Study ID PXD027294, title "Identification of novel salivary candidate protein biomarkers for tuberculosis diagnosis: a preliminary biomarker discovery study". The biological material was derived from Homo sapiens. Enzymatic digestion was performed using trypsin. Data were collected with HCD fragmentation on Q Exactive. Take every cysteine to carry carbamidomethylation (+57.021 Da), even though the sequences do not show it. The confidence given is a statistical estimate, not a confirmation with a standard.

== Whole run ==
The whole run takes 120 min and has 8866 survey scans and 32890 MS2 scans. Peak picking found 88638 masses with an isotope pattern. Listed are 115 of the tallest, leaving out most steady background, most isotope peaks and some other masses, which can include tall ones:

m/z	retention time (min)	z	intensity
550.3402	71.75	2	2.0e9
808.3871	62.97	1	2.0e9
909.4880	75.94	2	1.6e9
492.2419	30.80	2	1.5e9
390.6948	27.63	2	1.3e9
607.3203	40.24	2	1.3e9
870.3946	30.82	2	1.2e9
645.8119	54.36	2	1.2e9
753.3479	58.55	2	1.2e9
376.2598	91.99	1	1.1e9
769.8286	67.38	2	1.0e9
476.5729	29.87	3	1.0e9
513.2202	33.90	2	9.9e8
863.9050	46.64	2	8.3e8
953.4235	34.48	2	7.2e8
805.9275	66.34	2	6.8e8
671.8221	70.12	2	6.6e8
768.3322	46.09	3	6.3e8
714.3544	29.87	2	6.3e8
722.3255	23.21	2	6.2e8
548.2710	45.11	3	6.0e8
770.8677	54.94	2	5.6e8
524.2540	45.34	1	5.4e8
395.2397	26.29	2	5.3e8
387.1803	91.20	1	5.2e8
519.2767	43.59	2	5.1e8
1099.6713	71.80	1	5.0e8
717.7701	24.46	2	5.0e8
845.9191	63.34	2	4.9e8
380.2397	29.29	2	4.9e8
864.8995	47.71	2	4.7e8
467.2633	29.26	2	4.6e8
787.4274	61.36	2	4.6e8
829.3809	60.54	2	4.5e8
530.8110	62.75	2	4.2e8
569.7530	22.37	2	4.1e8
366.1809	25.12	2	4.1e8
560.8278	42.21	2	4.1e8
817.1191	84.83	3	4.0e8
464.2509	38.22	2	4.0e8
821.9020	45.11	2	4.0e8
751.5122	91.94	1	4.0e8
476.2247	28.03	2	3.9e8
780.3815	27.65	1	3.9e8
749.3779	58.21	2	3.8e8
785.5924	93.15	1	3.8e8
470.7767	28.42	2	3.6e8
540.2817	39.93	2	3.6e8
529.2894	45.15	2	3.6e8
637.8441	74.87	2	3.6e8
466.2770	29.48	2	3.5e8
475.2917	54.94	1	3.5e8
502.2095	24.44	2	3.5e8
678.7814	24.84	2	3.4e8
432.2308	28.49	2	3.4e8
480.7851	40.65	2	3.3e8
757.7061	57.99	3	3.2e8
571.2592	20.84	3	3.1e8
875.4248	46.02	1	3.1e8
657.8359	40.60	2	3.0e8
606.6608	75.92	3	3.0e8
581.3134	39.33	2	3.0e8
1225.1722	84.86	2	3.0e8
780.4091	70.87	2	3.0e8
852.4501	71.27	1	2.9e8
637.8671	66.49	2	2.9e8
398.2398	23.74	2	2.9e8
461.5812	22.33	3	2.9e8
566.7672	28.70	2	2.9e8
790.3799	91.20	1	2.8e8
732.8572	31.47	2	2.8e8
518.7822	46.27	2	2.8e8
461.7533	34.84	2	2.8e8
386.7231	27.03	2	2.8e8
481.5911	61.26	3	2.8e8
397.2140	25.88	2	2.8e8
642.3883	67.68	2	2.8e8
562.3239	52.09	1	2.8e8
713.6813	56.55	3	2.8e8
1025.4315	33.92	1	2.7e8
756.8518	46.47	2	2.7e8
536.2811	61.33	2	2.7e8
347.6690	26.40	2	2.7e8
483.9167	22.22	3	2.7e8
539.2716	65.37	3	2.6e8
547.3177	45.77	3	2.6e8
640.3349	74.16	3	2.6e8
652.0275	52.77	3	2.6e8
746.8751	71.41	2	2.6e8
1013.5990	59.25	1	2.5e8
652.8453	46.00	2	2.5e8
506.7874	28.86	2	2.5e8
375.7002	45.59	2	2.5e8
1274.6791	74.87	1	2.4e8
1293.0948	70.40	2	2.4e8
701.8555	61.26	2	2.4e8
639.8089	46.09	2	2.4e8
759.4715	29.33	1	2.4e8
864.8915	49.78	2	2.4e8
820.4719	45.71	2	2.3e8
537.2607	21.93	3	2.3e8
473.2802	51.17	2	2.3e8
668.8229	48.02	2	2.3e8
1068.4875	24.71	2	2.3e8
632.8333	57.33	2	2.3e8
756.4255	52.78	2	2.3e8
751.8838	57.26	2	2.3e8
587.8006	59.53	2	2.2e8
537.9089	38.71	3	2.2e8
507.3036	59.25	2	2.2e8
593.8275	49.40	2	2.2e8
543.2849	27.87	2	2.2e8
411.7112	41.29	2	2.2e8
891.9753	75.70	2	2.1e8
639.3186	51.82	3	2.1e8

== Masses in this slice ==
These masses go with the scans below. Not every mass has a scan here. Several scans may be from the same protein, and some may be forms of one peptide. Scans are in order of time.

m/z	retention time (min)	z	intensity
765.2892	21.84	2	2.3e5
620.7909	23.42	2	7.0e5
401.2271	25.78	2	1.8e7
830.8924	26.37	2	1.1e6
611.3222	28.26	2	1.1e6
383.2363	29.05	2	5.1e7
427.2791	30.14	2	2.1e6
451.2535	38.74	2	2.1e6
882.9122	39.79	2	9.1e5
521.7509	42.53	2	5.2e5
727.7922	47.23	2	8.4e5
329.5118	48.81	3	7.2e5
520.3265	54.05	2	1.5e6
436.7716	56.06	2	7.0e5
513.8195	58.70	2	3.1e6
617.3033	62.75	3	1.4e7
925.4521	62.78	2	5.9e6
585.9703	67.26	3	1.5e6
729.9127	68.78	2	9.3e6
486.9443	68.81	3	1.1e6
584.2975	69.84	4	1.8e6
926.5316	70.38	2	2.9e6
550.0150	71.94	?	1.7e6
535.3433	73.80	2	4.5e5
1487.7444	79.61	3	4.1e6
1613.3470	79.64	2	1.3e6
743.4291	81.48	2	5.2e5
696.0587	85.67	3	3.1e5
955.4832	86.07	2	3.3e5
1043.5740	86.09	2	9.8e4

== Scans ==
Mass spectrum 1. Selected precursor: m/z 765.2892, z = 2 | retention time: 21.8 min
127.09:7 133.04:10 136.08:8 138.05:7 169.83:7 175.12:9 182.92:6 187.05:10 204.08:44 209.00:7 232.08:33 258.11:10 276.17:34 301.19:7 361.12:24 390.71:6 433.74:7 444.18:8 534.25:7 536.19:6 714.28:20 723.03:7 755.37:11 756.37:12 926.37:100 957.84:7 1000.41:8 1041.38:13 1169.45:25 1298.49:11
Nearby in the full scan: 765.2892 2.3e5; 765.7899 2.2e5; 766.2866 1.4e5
Ranking:
1. CAEGADPDCYDTR, 0.99
Protein: Vitamin D-binding protein (GC, P02774)
Annotation:
133.04 → a1
136.08 → Y immonium
175.12 → y1
204.08 → a2
232.08 → b2
258.11 → internal-AEG
276.17 → y2
361.12 → b3
714.28 → y5
926.37 → y7
1041.38 → y8
1169.45 → y10
1298.49 → y11

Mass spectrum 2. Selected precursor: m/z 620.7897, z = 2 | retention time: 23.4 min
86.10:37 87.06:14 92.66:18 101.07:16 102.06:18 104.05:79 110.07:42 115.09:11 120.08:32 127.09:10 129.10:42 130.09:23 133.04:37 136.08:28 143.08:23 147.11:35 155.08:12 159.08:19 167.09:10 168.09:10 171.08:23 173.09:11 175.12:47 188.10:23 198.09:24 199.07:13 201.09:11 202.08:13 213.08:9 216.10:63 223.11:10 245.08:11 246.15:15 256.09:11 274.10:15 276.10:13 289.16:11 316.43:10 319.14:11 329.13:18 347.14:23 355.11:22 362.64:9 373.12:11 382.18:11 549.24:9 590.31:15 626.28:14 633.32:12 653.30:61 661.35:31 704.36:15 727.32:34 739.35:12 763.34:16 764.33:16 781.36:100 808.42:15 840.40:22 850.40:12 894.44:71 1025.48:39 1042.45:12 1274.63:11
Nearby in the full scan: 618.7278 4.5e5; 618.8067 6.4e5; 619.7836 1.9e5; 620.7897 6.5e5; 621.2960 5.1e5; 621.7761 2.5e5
Ranking:
1. NTMIQSNYNR, 0.99
Protein: Transcobalamin-1 (TCN1, P20061)
Annotation:
86.10 → L/I immonium
87.06 → a1
101.07 → Q immonium
104.05 → M immonium
136.08 → Y immonium
175.12 → y1
188.10 → a2
198.09 → b2-H2O
199.07 → b2-NH3
202.08 → internal-SN
216.10 → b2
289.16 → y2
319.14 → a3
329.13 → b3-H2O
347.14 → b3
382.18 → y6-H2O^2+
549.24 → y4-NH3
653.30 → y5
763.34 → y6-H2O
764.33 → y6-NH3
781.36 → y6
894.44 → y7
1025.48 → y8

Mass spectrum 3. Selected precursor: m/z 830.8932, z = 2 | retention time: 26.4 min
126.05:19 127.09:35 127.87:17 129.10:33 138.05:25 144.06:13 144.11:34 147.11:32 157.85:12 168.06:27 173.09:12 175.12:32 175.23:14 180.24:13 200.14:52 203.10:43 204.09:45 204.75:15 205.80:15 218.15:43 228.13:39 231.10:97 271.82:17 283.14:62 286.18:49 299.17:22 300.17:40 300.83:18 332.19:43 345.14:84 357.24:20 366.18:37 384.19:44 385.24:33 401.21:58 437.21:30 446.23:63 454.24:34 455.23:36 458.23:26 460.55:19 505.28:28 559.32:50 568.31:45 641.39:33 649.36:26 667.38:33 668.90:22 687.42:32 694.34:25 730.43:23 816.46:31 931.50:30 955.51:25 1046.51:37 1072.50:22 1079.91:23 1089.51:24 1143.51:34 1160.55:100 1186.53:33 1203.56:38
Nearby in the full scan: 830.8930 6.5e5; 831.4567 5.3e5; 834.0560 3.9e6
Ranking: not identified

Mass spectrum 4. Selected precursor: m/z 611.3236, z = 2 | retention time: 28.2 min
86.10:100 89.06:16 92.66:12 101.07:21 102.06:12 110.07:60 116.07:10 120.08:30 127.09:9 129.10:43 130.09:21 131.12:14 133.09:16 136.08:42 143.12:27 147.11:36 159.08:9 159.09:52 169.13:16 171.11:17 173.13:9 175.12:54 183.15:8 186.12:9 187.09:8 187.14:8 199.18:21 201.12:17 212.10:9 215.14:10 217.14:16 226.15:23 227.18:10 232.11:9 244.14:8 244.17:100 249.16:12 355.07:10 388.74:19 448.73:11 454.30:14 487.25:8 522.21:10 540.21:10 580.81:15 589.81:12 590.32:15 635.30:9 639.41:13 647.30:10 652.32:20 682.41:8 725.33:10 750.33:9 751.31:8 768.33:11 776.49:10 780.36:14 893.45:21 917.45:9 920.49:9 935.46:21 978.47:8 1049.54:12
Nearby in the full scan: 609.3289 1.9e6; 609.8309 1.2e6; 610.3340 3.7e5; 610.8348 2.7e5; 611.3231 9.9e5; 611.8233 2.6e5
Ranking:
1. ESWHGK[+43.0058]PLPK, 0.30
Protein: Transketolase (TKT, P29401), if the peptide is right
Annotation:
86.10 → L/I immonium
102.06 → a1
110.07 → H immonium
129.10 → y1-H2O
130.09 → y1-NH3
147.11 → y1
159.09 → W immonium
226.15 → y2-H2O
244.17 → y2
454.30 → y4
522.21 → b4-H2O
540.21 → b4
682.41 → y6
750.33 → b6-H2O
751.31 → b6-NH3
768.33 → b6
978.47 → b8

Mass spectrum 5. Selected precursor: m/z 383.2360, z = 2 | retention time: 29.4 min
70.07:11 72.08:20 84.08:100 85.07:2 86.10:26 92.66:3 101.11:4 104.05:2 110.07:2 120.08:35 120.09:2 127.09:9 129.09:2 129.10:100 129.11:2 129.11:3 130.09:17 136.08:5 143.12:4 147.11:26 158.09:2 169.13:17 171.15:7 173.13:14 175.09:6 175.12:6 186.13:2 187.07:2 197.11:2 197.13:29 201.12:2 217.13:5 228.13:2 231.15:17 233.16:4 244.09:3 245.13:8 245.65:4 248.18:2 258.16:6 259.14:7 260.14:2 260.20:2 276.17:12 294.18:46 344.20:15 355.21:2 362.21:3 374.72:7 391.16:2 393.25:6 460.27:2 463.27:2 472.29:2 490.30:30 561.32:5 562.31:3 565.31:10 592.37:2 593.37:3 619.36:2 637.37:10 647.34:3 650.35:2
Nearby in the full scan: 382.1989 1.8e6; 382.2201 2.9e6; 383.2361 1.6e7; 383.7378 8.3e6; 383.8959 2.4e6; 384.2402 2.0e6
Ranking:
1. GKTGKFK, 0.40
Protein: E3 ubiquitin-protein ligase Praja-1 (PJA1, Q8NG27), if the peptide is right
Annotation:
84.08 → K-NH3 immonium
101.11 → K immonium
120.08 → F immonium
129.10 → y1-H2O
130.09 → y1-NH3
147.11 → y1
186.13 → b2
228.13 → b5-NH3^2+
276.17 → y2-H2O
294.18 → y2
344.20 → b4
374.72 → prec-NH3^2+
472.29 → b5
619.36 → b6

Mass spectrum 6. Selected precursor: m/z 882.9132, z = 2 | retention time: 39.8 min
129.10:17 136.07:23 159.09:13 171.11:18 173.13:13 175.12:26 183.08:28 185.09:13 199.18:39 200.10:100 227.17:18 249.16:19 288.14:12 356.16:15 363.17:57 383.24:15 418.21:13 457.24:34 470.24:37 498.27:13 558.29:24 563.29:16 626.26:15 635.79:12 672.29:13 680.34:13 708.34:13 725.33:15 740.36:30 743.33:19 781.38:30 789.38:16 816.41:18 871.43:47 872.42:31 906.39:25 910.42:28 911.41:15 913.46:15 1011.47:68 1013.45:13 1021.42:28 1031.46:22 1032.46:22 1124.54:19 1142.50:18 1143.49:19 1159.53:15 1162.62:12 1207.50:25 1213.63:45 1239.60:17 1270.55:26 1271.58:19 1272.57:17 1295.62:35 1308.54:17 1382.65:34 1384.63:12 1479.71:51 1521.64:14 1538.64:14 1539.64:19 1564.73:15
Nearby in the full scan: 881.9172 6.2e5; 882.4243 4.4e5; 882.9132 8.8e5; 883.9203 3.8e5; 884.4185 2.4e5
Ranking:
1. IIETTWDYASDHGEK, 0.90
Protein: Ceruloplasmin (CP, P00450)
Annotation:
129.10 → y1-H2O
136.07 → Y immonium
159.09 → W immonium
199.18 → a2
227.17 → b2
363.17 → y7-H2O^2+
470.24 → y4
672.29 → y6
743.33 → y7
906.39 → y8
1021.42 → y9
1207.50 → y10
1308.54 → y11
1538.64 → y13
1539.64 → y13 isotope

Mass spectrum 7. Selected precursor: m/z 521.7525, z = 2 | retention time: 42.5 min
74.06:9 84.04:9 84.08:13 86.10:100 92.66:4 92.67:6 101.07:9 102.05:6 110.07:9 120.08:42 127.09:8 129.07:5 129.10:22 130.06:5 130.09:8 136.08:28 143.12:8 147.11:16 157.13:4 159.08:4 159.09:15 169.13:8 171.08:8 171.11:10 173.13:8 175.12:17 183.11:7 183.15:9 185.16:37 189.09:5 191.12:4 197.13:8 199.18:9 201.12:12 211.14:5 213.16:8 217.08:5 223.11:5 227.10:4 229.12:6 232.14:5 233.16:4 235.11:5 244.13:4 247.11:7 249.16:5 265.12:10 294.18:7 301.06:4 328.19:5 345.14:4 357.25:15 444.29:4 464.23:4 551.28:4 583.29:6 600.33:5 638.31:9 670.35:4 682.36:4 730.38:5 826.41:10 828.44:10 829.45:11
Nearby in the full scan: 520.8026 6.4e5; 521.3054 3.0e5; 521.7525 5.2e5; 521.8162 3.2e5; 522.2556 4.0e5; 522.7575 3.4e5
Ranking:
1. TDGSVNFFR, 0.90
Protein: Angiopoietin-related protein 1 (ANGPTL1, O95841)
Annotation:
74.06 → a1
120.08 → F immonium
175.12 → y1
189.09 → a2
217.08 → b2
583.29 → y4
682.36 → y5
826.41 → y7

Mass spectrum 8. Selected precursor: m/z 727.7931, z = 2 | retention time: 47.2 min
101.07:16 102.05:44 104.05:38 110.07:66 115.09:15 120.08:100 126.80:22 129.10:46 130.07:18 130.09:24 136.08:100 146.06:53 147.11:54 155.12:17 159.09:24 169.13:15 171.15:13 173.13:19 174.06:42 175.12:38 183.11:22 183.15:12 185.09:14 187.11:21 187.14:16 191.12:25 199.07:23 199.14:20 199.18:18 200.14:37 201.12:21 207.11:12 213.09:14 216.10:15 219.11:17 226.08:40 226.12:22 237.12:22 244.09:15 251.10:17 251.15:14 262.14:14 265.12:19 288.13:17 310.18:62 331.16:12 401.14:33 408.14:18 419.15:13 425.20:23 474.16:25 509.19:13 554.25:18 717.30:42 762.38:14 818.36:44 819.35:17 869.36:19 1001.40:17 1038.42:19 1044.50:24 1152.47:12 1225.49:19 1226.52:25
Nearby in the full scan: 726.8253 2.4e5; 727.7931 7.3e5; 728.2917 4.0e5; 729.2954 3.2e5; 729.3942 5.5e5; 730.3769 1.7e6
Ranking:
1. [+42.0106]-MENGYTYEDYK, 0.99
Protein: Purine nucleoside phosphorylase (PNP, P00491)
Annotation:
102.05 → E immonium
104.05 → M immonium
129.10 → y1-H2O
130.09 → y1-NH3
136.08 → Y immonium
146.06 → a1
147.11 → y1
174.06 → b1
310.18 → y2
408.14 → internal-YED
425.20 → y3
474.16 → b4
509.19 → internal-TYED
554.25 → y4
717.30 → y5
818.36 → y6
1038.42 → y8
1152.47 → y9

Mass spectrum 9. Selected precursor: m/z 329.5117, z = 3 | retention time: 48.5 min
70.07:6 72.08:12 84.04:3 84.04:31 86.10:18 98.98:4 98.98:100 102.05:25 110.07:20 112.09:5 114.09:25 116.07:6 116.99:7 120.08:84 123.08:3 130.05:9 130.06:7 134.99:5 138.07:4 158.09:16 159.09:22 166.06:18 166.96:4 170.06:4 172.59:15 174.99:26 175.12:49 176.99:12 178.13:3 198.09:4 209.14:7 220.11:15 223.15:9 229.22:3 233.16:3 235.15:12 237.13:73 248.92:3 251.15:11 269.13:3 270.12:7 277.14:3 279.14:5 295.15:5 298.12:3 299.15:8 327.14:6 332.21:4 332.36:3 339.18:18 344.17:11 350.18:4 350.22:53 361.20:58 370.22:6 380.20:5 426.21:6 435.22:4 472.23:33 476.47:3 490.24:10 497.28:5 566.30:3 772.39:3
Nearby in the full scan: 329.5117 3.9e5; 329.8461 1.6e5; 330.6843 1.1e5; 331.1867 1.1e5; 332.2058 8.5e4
Ranking:
1. LHFVEWR, 0.45
2. LHFVWER, 0.30
The order of two neighbouring residues is in doubt.
Annotation, assuming the first:
72.08 → V immonium
84.04 → E-H2O immonium
86.10 → L/I immonium
102.05 → E immonium
110.07 → H immonium
112.09 → R-NH3 immonium
120.08 → F immonium
158.09 → y1-NH3
159.09 → W immonium
172.59 → y2-NH3^2+
175.12 → y1
223.15 → a2
251.15 → b2
295.15 → y4^2+
344.17 → y2-NH3
361.20 → y2
370.22 → a3
380.20 → b3-H2O
472.23 → y3-H2O
490.24 → y3
497.28 → b4

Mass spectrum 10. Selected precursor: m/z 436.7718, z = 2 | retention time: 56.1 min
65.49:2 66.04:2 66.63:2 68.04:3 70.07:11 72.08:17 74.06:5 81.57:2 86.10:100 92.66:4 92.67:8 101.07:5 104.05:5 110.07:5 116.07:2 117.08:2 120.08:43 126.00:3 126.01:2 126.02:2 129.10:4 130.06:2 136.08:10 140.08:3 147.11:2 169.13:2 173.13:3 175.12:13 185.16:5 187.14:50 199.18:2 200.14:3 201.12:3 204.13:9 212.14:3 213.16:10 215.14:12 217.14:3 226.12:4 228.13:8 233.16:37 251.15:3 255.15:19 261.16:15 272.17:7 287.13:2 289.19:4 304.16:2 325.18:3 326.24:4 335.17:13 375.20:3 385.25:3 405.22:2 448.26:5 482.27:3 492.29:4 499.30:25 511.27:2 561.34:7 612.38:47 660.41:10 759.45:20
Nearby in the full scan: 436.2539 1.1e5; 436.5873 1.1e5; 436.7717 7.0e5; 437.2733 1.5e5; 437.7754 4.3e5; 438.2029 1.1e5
Ranking:
1. IFINLPR, 0.99
Protein: Thioredoxin-like protein 1 (TXNL1, O43396)
Annotation:
70.07 → P immonium
86.10 → L/I immonium
120.08 → F immonium
175.12 → y1
200.14 → internal-IN-CO
228.13 → internal-IN
233.16 → a2
255.15 → y2-NH3
261.16 → b2
272.17 → y2
325.18 → internal-NLP
375.20 → internal-FIN
385.25 → y3
482.27 → y4-NH3
499.30 → y4
612.38 → y5
759.45 → y6

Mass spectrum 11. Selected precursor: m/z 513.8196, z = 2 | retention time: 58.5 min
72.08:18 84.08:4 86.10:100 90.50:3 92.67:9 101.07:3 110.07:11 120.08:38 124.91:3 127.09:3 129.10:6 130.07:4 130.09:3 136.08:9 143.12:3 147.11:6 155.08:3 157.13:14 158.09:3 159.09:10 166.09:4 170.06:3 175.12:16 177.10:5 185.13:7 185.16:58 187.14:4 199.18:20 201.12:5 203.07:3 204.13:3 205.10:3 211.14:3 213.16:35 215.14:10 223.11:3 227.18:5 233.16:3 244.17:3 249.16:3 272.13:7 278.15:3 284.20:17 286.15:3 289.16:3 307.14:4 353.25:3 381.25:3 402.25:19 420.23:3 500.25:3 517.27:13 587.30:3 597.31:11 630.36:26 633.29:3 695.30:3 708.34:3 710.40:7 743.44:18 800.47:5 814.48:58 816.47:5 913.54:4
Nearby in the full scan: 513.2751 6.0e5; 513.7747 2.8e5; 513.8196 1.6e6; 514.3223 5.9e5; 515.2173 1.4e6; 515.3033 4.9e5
Ranking:
1. LVAILDINR, 0.99
Protein: Transketolase (TKT, P29401)
Annotation:
72.08 → V immonium
86.10 → L/I immonium
157.13 → internal-AI-CO
158.09 → y1-NH3
175.12 → y1
185.13 → internal-AI
185.16 → a2
199.18 → internal-IL-CO
213.16 → b2
227.18 → internal-IL
272.13 → y2-NH3
284.20 → b3
289.16 → y2
402.25 → y3
500.25 → y4-NH3
517.27 → y4
630.36 → y5
743.44 → y6
814.48 → y7
913.54 → y8

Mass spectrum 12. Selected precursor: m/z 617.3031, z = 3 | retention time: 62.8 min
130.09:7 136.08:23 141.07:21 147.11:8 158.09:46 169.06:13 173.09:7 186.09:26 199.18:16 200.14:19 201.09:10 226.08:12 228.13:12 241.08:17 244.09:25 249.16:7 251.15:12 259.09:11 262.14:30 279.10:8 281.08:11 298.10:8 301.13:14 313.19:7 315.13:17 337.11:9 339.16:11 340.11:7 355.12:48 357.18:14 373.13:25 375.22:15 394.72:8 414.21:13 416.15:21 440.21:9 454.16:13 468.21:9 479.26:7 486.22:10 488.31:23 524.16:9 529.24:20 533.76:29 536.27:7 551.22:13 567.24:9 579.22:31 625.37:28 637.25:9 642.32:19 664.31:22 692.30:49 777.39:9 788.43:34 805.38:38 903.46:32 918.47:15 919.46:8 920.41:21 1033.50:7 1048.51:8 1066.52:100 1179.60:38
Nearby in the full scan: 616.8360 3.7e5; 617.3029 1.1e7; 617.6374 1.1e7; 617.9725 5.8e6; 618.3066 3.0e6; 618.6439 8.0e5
Ranking:
1. NAEENLIYDYHLIDK, 0.99
Protein: Transcobalamin-1 (TCN1, P20061)
Annotation:
130.09 → y1-NH3
136.08 → Y immonium
147.11 → y1
158.09 → a2
169.06 → b2-NH3
173.09 → internal-AE-CO
186.09 → b2
200.14 → internal-NL-CO
201.09 → internal-AE
226.08 → internal-EN-H2O
228.13 → internal-NL
241.08 → internal-EE-H2O
244.09 → internal-EN
251.15 → internal-HL
259.09 → internal-EE
262.14 → y2
279.10 → internal-YD
298.10 → b3-NH3
301.13 → internal-YH
313.19 → y5^2+
315.13 → b3
339.16 → internal-ENL-H2O
355.12 → internal-EEN-H2O
357.18 → internal-ENL
373.13 → internal-EEN
375.22 → y3
394.72 → y6^2+
414.21 → internal-YHL
416.15 → internal-DYH
479.26 → internal-HLID
486.22 → internal-EENL
488.31 → y4
529.24 → internal-DYHL
533.76 → y8^2+
579.22 → internal-YDYH
625.37 → y5
788.43 → y6
903.46 → y7
1048.51 → y8-H2O
1066.52 → y8
1179.60 → y9

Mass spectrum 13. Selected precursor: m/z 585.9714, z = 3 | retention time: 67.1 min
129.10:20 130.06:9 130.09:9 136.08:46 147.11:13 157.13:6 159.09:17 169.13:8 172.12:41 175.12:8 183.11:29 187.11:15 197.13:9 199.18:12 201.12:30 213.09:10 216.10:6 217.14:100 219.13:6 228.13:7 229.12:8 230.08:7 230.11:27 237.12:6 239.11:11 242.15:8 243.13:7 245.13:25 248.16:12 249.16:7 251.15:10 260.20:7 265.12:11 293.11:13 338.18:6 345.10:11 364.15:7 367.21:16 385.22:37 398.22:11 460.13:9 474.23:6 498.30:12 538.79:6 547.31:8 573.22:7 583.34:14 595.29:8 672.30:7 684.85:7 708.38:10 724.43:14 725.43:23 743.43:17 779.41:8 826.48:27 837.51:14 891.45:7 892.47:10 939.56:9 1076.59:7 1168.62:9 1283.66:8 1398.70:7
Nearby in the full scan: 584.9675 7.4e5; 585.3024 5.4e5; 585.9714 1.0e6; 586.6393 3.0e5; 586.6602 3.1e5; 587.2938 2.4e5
Ranking:
1. MILDDGGDLTNLIHTK, 0.99
Protein: Adenosylhomocysteinase (AHCY, P23526)
Annotation:
129.10 → y1-H2O
130.09 → y1-NH3
147.11 → y1
217.14 → a2
230.08 → internal-DGG
245.13 → b2
248.16 → y2
345.10 → internal-DDGG
367.21 → y3-H2O
385.22 → y3
498.30 → y4
547.31 → y10-H2O^2+
725.43 → y6
826.48 → y7
939.56 → y8
1168.62 → y11
1283.66 → y12
1398.70 → y13

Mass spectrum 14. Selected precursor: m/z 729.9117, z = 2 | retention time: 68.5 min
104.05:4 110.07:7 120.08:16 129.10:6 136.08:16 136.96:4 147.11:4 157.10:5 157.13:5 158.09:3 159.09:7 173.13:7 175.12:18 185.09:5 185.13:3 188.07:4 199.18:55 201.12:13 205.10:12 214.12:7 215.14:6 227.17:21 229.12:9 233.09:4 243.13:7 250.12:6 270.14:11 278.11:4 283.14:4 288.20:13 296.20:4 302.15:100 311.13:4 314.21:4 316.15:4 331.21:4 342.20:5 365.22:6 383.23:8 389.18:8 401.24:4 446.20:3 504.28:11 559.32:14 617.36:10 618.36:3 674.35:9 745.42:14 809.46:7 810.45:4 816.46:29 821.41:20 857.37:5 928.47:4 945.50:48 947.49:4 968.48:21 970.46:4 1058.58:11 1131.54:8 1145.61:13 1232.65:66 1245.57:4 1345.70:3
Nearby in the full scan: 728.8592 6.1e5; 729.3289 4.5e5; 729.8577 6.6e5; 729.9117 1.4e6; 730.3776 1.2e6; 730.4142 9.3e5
Ranking:
1. LISSIEAQLSELR, 0.99
Protein: Keratin, type I cytoskeletal 13 (KRT13, P13646) (or a close relative), a common contaminant
Annotation:
158.09 → y1-NH3
173.13 → internal-IS-CO
175.12 → y1
199.18 → a2
201.12 → internal-IS
215.14 → internal-IE-CO
227.17 → b2
243.13 → internal-IE
288.20 → y2
296.20 → b3-H2O
314.21 → b3
383.23 → b4-H2O
401.24 → b4
504.28 → y4
617.36 → y5
745.42 → y6
816.46 → y7
928.47 → y8-NH3
945.50 → y8
1058.58 → y9
1145.61 → y10
1232.65 → y11

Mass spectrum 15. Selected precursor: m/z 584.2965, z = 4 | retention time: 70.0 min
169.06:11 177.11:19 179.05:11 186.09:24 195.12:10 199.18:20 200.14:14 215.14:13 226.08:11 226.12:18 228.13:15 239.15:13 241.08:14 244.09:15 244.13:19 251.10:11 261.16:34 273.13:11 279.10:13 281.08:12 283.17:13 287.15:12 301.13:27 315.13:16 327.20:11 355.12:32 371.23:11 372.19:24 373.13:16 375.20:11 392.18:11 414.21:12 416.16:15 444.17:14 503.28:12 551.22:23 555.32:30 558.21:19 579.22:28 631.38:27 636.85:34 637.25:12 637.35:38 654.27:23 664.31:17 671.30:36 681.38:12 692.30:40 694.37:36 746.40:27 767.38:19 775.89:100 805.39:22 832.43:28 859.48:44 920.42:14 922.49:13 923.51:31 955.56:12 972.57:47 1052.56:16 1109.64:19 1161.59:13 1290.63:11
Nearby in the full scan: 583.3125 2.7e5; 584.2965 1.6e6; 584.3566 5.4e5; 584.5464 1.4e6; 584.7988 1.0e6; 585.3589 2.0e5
Against scan 12, this peptide measures about 484.27 Da heavier. The peaks in common include scan 12's b2 and b3. Shifted by that mass, divided by the ion's charge: scan 12's y1 to 631.38 (y5 here), y2 to 746.40 (y6 here), y3 to 859.48 (y7 here), y4 to 972.57 (y8 here), y5^2+ to 555.32 (y9^2+ here).
Ranking:
1. NAEENLIYDYHLIDKLENK, 0.99
Protein: Transcobalamin-1 (TCN1, P20061)
Annotation:
169.06 → b2-NH3
186.09 → b2
200.14 → internal-NL-CO
226.08 → internal-EN-H2O
228.13 → internal-NL
244.09 → internal-EN
244.13 → y2-NH3
251.10 → internal-YD-CO
261.16 → y2
273.13 → internal-YH-CO
279.10 → internal-YD
301.13 → internal-YH
315.13 → b3
355.12 → internal-EEN-H2O
371.23 → internal-KLE
372.19 → y3-H2O
373.13 → internal-EEN
392.18 → internal-IYD
414.21 → internal-YHL
416.16 → internal-DYH
444.17 → b4
503.28 → y4
555.32 → y9^2+
558.21 → b5
579.22 → internal-YDYH
631.38 → y5
636.85 → y10^2+
637.35 → y10^2+ isotope
654.27 → b6-NH3
671.30 → b6
694.37 → y11^2+
746.40 → y6
767.38 → y12-NH3^2+
775.89 → y12^2+
832.43 → y13^2+
859.48 → y7
972.57 → y8

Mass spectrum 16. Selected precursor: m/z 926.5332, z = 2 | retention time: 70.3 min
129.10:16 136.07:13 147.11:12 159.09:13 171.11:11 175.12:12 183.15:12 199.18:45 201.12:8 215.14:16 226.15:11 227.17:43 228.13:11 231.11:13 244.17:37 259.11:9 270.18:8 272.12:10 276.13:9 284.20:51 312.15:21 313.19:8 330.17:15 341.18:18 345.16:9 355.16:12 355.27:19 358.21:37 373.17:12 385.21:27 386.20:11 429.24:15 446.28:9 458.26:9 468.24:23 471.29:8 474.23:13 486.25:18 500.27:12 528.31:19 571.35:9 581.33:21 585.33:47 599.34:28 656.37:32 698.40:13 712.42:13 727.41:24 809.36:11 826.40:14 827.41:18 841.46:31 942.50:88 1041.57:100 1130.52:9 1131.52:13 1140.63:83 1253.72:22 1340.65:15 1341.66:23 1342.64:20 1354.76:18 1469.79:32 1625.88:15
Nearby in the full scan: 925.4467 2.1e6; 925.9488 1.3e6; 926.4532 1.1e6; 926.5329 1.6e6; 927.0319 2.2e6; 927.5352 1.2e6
Ranking:
1. LLGVDTLVVTNAAGGLNPK, 0.99
Protein: Purine nucleoside phosphorylase (PNP, P00491)
Annotation:
129.10 → y1-H2O
147.11 → y1
171.11 → internal-LG
199.18 → a2
201.12 → internal-VT
215.14 → internal-TL
226.15 → y2-H2O
227.17 → b2
228.13 → internal-LN
244.17 → y2
270.18 → internal-LGV
272.12 → internal-GVD
284.20 → b3
312.15 → internal-DTL-H2O
330.17 → internal-DTL
341.18 → y3-NH3
358.21 → y3
385.21 → internal-LGVD
386.20 → internal-VTNA
471.29 → y4
528.31 → y5
571.35 → a6
581.33 → b6-H2O
585.33 → y6
599.34 → b6
656.37 → y7
712.42 → b7
727.41 → y8
841.46 → y9
942.50 → y10
1041.57 → y11
1140.63 → y12
1253.72 → y13
1354.76 → y14
1469.79 → y15
1625.88 → y17

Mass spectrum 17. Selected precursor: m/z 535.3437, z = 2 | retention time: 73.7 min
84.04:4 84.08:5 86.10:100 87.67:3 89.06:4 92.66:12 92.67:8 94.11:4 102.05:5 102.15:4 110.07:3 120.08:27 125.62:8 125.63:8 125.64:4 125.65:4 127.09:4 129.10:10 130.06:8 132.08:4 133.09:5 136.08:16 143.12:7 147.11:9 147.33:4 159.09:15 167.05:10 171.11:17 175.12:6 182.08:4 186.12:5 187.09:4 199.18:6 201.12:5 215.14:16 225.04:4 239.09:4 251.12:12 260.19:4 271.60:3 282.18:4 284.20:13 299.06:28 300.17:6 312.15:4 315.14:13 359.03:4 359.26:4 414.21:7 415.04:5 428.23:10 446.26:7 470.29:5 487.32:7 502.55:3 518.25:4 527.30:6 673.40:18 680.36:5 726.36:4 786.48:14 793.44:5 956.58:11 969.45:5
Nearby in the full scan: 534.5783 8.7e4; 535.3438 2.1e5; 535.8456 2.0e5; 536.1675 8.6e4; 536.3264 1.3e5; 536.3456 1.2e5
Ranking:
1. LGLLWQVIK, 0.99
Protein: Plastin-2 (LCP1, P13796)
Annotation:
84.04 → Q-NH3 immonium
84.08 → K-NH3 immonium
86.10 → L/I immonium
129.10 → y1-H2O
143.12 → a2
147.11 → y1
159.09 → W immonium
171.11 → b2
260.19 → y2
284.20 → b3
359.26 → y3
414.21 → internal-WQV
428.23 → internal-LWQ
470.29 → y4-NH3
487.32 → y4
527.30 → internal-LWQV
673.40 → y5
786.48 → y6
956.58 → y8

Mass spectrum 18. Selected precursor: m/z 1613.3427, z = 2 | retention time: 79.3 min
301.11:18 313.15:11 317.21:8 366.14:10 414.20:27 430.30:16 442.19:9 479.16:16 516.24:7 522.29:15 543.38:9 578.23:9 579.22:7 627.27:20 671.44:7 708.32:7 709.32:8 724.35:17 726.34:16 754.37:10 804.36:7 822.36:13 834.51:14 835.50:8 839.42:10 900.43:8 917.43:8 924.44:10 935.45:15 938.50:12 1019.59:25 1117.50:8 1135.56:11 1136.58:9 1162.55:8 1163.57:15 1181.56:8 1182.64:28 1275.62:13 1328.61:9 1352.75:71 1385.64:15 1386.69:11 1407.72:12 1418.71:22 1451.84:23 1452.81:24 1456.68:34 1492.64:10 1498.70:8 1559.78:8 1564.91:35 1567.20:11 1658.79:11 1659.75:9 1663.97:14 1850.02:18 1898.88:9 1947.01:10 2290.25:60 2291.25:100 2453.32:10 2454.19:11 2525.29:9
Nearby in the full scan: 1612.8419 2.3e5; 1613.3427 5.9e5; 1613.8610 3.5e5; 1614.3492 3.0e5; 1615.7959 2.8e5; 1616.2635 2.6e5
Ranking:
1. LDGQISSAYPSQEGQVLVGIYGQYQLLGIK via the M+1 peak, 0.50
2. LDGQISSAYPSQEGQ[+0.9840]VLVGIYGQYQLLGIK, 0.35
Deamidation and a 13C precursor both add about 1 Da.
Protein: Pancreatic adenocarcinoma up-regulated factor (ZG16B, Q96DA0)
Annotation, assuming the first:
301.11 → internal-DGQ
313.15 → internal-PSQ
317.21 → y3
414.20 → b4
430.30 → y4
442.19 → internal-PSQE
543.38 → y5
627.27 → internal-PSQEGQ
671.44 → y6
754.37 → b8-H2O
834.51 → y7
917.43 → b9-H2O
935.45 → b9
1019.59 → y9
1182.64 → y10
1352.75 → y12
1451.84 → y13
1564.91 → y14
1663.97 → y15
2290.25 → y21
2291.25 → y21 isotope
2453.32 → y22

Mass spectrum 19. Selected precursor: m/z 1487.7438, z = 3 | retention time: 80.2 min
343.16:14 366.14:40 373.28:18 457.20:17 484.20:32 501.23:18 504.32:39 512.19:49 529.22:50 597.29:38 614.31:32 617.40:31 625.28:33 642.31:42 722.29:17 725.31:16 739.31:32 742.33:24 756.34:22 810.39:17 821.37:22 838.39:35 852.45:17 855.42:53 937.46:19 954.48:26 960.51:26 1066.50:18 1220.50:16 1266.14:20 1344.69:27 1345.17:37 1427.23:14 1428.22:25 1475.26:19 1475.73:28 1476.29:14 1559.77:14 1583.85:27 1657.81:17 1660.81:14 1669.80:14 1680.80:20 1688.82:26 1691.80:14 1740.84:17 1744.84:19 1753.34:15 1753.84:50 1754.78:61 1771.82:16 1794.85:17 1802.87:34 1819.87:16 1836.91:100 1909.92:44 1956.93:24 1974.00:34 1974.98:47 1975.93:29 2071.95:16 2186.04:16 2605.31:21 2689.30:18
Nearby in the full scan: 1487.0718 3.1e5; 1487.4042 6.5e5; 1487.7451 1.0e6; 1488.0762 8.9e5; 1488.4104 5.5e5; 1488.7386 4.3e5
Ranking:
1. LGEDNINVVEGNEQFISASK[+27.9949]SIVH[+15.9949]PSYNSNTLNNDIMLIK, 0.40
Protein: Serine protease 1 (PRSS1, P00760, Bos taurus), a common contaminant, if the peptide is right
Annotation:
343.16 → internal-DNI
373.28 → y3
457.20 → internal-DNIN
501.23 → a5
504.32 → y4
512.19 → b5-NH3
529.22 → b5
614.31 → a6
617.40 → y5
625.28 → b6-NH3
642.31 → b6
739.31 → b7-NH3
756.34 → b7
838.39 → b8-NH3
855.42 → b8
937.46 → b9-NH3
954.48 → b9
960.51 → y8
1066.50 → b10-NH3
1475.73 → y26^2+
1680.80 → y30-H2O^2+
1753.84 → b16-H2O
1819.87 → y16-NH3
1836.91 → y16

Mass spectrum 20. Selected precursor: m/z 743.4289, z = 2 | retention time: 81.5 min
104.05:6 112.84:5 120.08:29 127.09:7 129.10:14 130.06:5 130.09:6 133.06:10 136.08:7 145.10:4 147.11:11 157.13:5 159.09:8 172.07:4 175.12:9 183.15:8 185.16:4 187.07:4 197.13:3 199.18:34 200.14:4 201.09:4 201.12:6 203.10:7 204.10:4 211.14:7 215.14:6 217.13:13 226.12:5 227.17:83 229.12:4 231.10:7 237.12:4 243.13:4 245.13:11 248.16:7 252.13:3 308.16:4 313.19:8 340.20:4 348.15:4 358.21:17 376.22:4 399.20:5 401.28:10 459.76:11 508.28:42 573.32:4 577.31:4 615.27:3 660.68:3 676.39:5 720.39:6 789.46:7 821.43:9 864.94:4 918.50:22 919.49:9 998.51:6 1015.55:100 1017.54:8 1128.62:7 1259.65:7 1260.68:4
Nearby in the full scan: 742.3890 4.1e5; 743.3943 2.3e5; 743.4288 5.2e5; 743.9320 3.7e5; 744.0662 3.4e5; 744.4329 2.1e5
Ranking:
1. LLMLPPTFGDLLR, 0.99
Protein: Cocaine esterase (CES2, O00748)
Annotation:
104.05 → M immonium
120.08 → F immonium
175.12 → y1
183.15 → internal-LP-CO
199.18 → a2
201.12 → internal-DL-CO
211.14 → internal-LP
217.13 → internal-LM-CO
227.17 → b2
229.12 → internal-DL
245.13 → internal-LM
358.21 → b3
401.28 → y3
459.76 → y8^2+
508.28 → y9^2+
615.27 → internal-PPTFGD
720.39 → y6
918.50 → y8
1015.55 → y9

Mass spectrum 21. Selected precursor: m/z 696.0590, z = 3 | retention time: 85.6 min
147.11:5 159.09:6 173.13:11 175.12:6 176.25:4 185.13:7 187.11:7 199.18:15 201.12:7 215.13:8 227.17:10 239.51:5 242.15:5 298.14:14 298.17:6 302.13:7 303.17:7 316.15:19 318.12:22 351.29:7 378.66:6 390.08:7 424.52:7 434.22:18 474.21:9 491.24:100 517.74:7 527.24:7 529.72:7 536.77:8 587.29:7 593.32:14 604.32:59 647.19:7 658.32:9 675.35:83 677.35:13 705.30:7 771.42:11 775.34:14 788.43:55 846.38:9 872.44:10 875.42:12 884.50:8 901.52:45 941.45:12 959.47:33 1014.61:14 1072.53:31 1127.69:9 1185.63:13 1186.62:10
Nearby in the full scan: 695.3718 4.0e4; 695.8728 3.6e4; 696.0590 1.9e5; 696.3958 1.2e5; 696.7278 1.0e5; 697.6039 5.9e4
Ranking:
1. LSDVSSGELALIILALGVCR, 0.99
Protein: Transcobalamin-1 (TCN1, P20061)
Annotation:
173.13 → a2
175.12 → y1
185.13 → internal-LA
187.11 → internal-VS
199.18 → internal-LI-CO
201.12 → b2
227.17 → internal-LI
242.15 → internal-ALG
298.14 → b3-H2O
302.13 → internal-SDV
316.15 → b3
318.12 → y2-NH3
434.22 → y3
474.21 → y4-NH3
491.24 → y4
587.29 → y5-NH3
604.32 → y5
658.32 → y6-NH3
675.35 → y6
771.42 → y7-NH3
775.34 → b8
788.43 → y7
884.50 → y8-NH3
901.52 → y8
941.45 → b10-H2O
959.47 → b10
1014.61 → y9
1072.53 → b11
1127.69 → y10
1185.63 → b12

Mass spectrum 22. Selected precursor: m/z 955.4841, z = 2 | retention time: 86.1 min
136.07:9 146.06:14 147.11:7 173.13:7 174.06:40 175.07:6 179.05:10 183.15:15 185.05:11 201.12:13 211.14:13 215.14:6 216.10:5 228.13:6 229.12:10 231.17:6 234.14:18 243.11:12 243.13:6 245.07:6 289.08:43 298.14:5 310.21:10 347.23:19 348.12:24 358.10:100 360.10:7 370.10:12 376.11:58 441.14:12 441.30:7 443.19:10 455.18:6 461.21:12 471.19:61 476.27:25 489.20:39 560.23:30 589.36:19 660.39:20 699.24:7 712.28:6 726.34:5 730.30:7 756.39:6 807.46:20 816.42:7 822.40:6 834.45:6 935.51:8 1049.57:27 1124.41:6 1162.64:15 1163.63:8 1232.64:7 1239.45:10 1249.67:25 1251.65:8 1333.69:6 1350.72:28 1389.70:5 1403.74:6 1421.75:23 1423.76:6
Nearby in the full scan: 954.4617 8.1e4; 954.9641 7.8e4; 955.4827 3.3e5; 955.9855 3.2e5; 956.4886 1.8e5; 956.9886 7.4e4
Ranking:
1. [+42.0106]-MDSLATSINQFALELSK, 0.99
Protein: Serpin B10 (SERPINB10, P48595)
Annotation:
146.06 → a1
147.11 → y1
173.13 → internal-SL-CO
174.06 → b1
201.12 → internal-SL
215.14 → internal-LE-CO
228.13 → internal-IN
234.14 → y2
243.11 → internal-NQ
243.13 → internal-LE
289.08 → b2
347.23 → y3
348.12 → a3
358.10 → b3-H2O
376.11 → b3
461.21 → internal-NQFA
471.19 → b4-H2O
476.27 → y4
489.20 → b4
560.23 → b5
589.36 → y5
660.39 → y6
730.30 → b7-H2O
807.46 → y7
935.51 → y8
1049.57 → y9
1162.64 → y10
1232.64 → y11-NH3
1249.67 → y11
1333.69 → y12-NH3
1350.72 → y12
1403.74 → y13-H2O
1421.75 → y13

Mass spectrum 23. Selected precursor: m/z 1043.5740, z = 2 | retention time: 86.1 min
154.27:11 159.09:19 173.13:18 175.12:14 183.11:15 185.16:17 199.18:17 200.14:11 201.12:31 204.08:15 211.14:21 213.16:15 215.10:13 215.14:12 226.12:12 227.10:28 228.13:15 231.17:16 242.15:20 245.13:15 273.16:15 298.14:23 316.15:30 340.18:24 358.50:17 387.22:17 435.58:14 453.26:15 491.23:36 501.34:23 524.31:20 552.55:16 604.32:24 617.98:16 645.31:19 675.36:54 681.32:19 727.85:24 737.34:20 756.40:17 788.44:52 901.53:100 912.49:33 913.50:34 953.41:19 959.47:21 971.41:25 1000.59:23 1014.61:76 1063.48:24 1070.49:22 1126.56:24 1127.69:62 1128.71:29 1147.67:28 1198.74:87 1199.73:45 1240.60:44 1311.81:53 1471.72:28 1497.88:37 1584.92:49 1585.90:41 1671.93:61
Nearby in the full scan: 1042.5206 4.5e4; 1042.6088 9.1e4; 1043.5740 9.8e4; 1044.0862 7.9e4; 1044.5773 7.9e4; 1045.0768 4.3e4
Same neutral mass as scan 21, at another charge and at about the same time. Recurring here: scan 21's y1, y4, y5, y6, y7, y8, y9 and y10.
Ranking:
1. LSDVSSGELALIILALGVCR, 0.90
Protein: Transcobalamin-1 (TCN1, P20061)
Annotation:
173.13 → a2
175.12 → y1
183.11 → b2-H2O
201.12 → b2
215.10 → internal-DV
242.15 → internal-ALG
298.14 → b3-H2O
316.15 → b3
491.23 → y4
604.32 → y5
675.36 → y6
788.44 → y7
901.53 → y8
959.47 → b10
1014.61 → y9
1127.69 → y10
1198.74 → y11
1311.81 → y12
1497.88 → y14
1584.92 → y15
1671.93 → y16

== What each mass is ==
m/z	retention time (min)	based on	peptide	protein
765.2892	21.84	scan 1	CAEGADPDCYDTR	GC
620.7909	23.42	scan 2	NTMIQSNYNR	TCN1
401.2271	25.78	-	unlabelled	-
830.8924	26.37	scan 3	unlabelled	-
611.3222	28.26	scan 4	ESWHGK[+43.0058]PLPK (only a guess)	TKT, if the peptide is right
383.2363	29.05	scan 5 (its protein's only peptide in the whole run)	GKTGKFK (only a guess)	PJA1, if the peptide is right (rests on one peptide)
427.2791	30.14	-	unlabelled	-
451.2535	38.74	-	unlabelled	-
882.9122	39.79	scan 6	IIETTWDYASDHGEK	CP
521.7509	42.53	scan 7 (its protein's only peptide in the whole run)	TDGSVNFFR	ANGPTL1 (rests on one peptide)
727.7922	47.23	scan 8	[+42.0106]-MENGYTYEDYK	PNP
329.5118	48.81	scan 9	LHFVEWR (only a guess)	-
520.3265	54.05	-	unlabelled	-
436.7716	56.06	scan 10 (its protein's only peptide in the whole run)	IFINLPR	TXNL1 (rests on one peptide)
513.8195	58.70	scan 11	LVAILDINR	TKT
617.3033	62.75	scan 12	NAEENLIYDYHLIDK	TCN1
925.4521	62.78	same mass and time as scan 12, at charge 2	NAEENLIYDYHLIDK	TCN1
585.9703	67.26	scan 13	MILDDGGDLTNLIHTK	AHCY
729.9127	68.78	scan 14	LISSIEAQLSELR	KRT13 (or a close relative), a contaminant
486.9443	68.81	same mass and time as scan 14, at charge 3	LISSIEAQLSELR	KRT13 (or a close relative), a contaminant
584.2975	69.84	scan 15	NAEENLIYDYHLIDKLENK	TCN1
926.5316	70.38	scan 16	LLGVDTLVVTNAAGGLNPK	PNP
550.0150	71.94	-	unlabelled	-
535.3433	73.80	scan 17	LGLLWQVIK	LCP1
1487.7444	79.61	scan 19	LGEDNINVVEGNEQFISASK[+27.9949]SIVH[+15.9949]PSYNSNTLNNDIMLIK (only a guess)	PRSS1 of Bos taurus, a contaminant, if the peptide is right
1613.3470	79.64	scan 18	LDGQISSAYPSQEGQVLVGIYGQYQLLGIK via the M+1 peak (uncertain)	ZG16B
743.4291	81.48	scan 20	LLMLPPTFGDLLR	CES2
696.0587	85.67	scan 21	LSDVSSGELALIILALGVCR	TCN1
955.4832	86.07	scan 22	[+42.0106]-MDSLATSINQFALELSK	SERPINB10
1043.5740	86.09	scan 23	LSDVSSGELALIILALGVCR	TCN1

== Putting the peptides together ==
- Scans 2, 12, 15, 21 and 23: 4 peptides of Transcobalamin-1 (TCN1, P20061). These scans cover residues 41-50 and 87-125 of its 433 residues.
- Scans 8 and 16: 2 peptides of Purine nucleoside phosphorylase (PNP, P00491). These scans cover residues 1-11 and 105-123 of its 289 residues.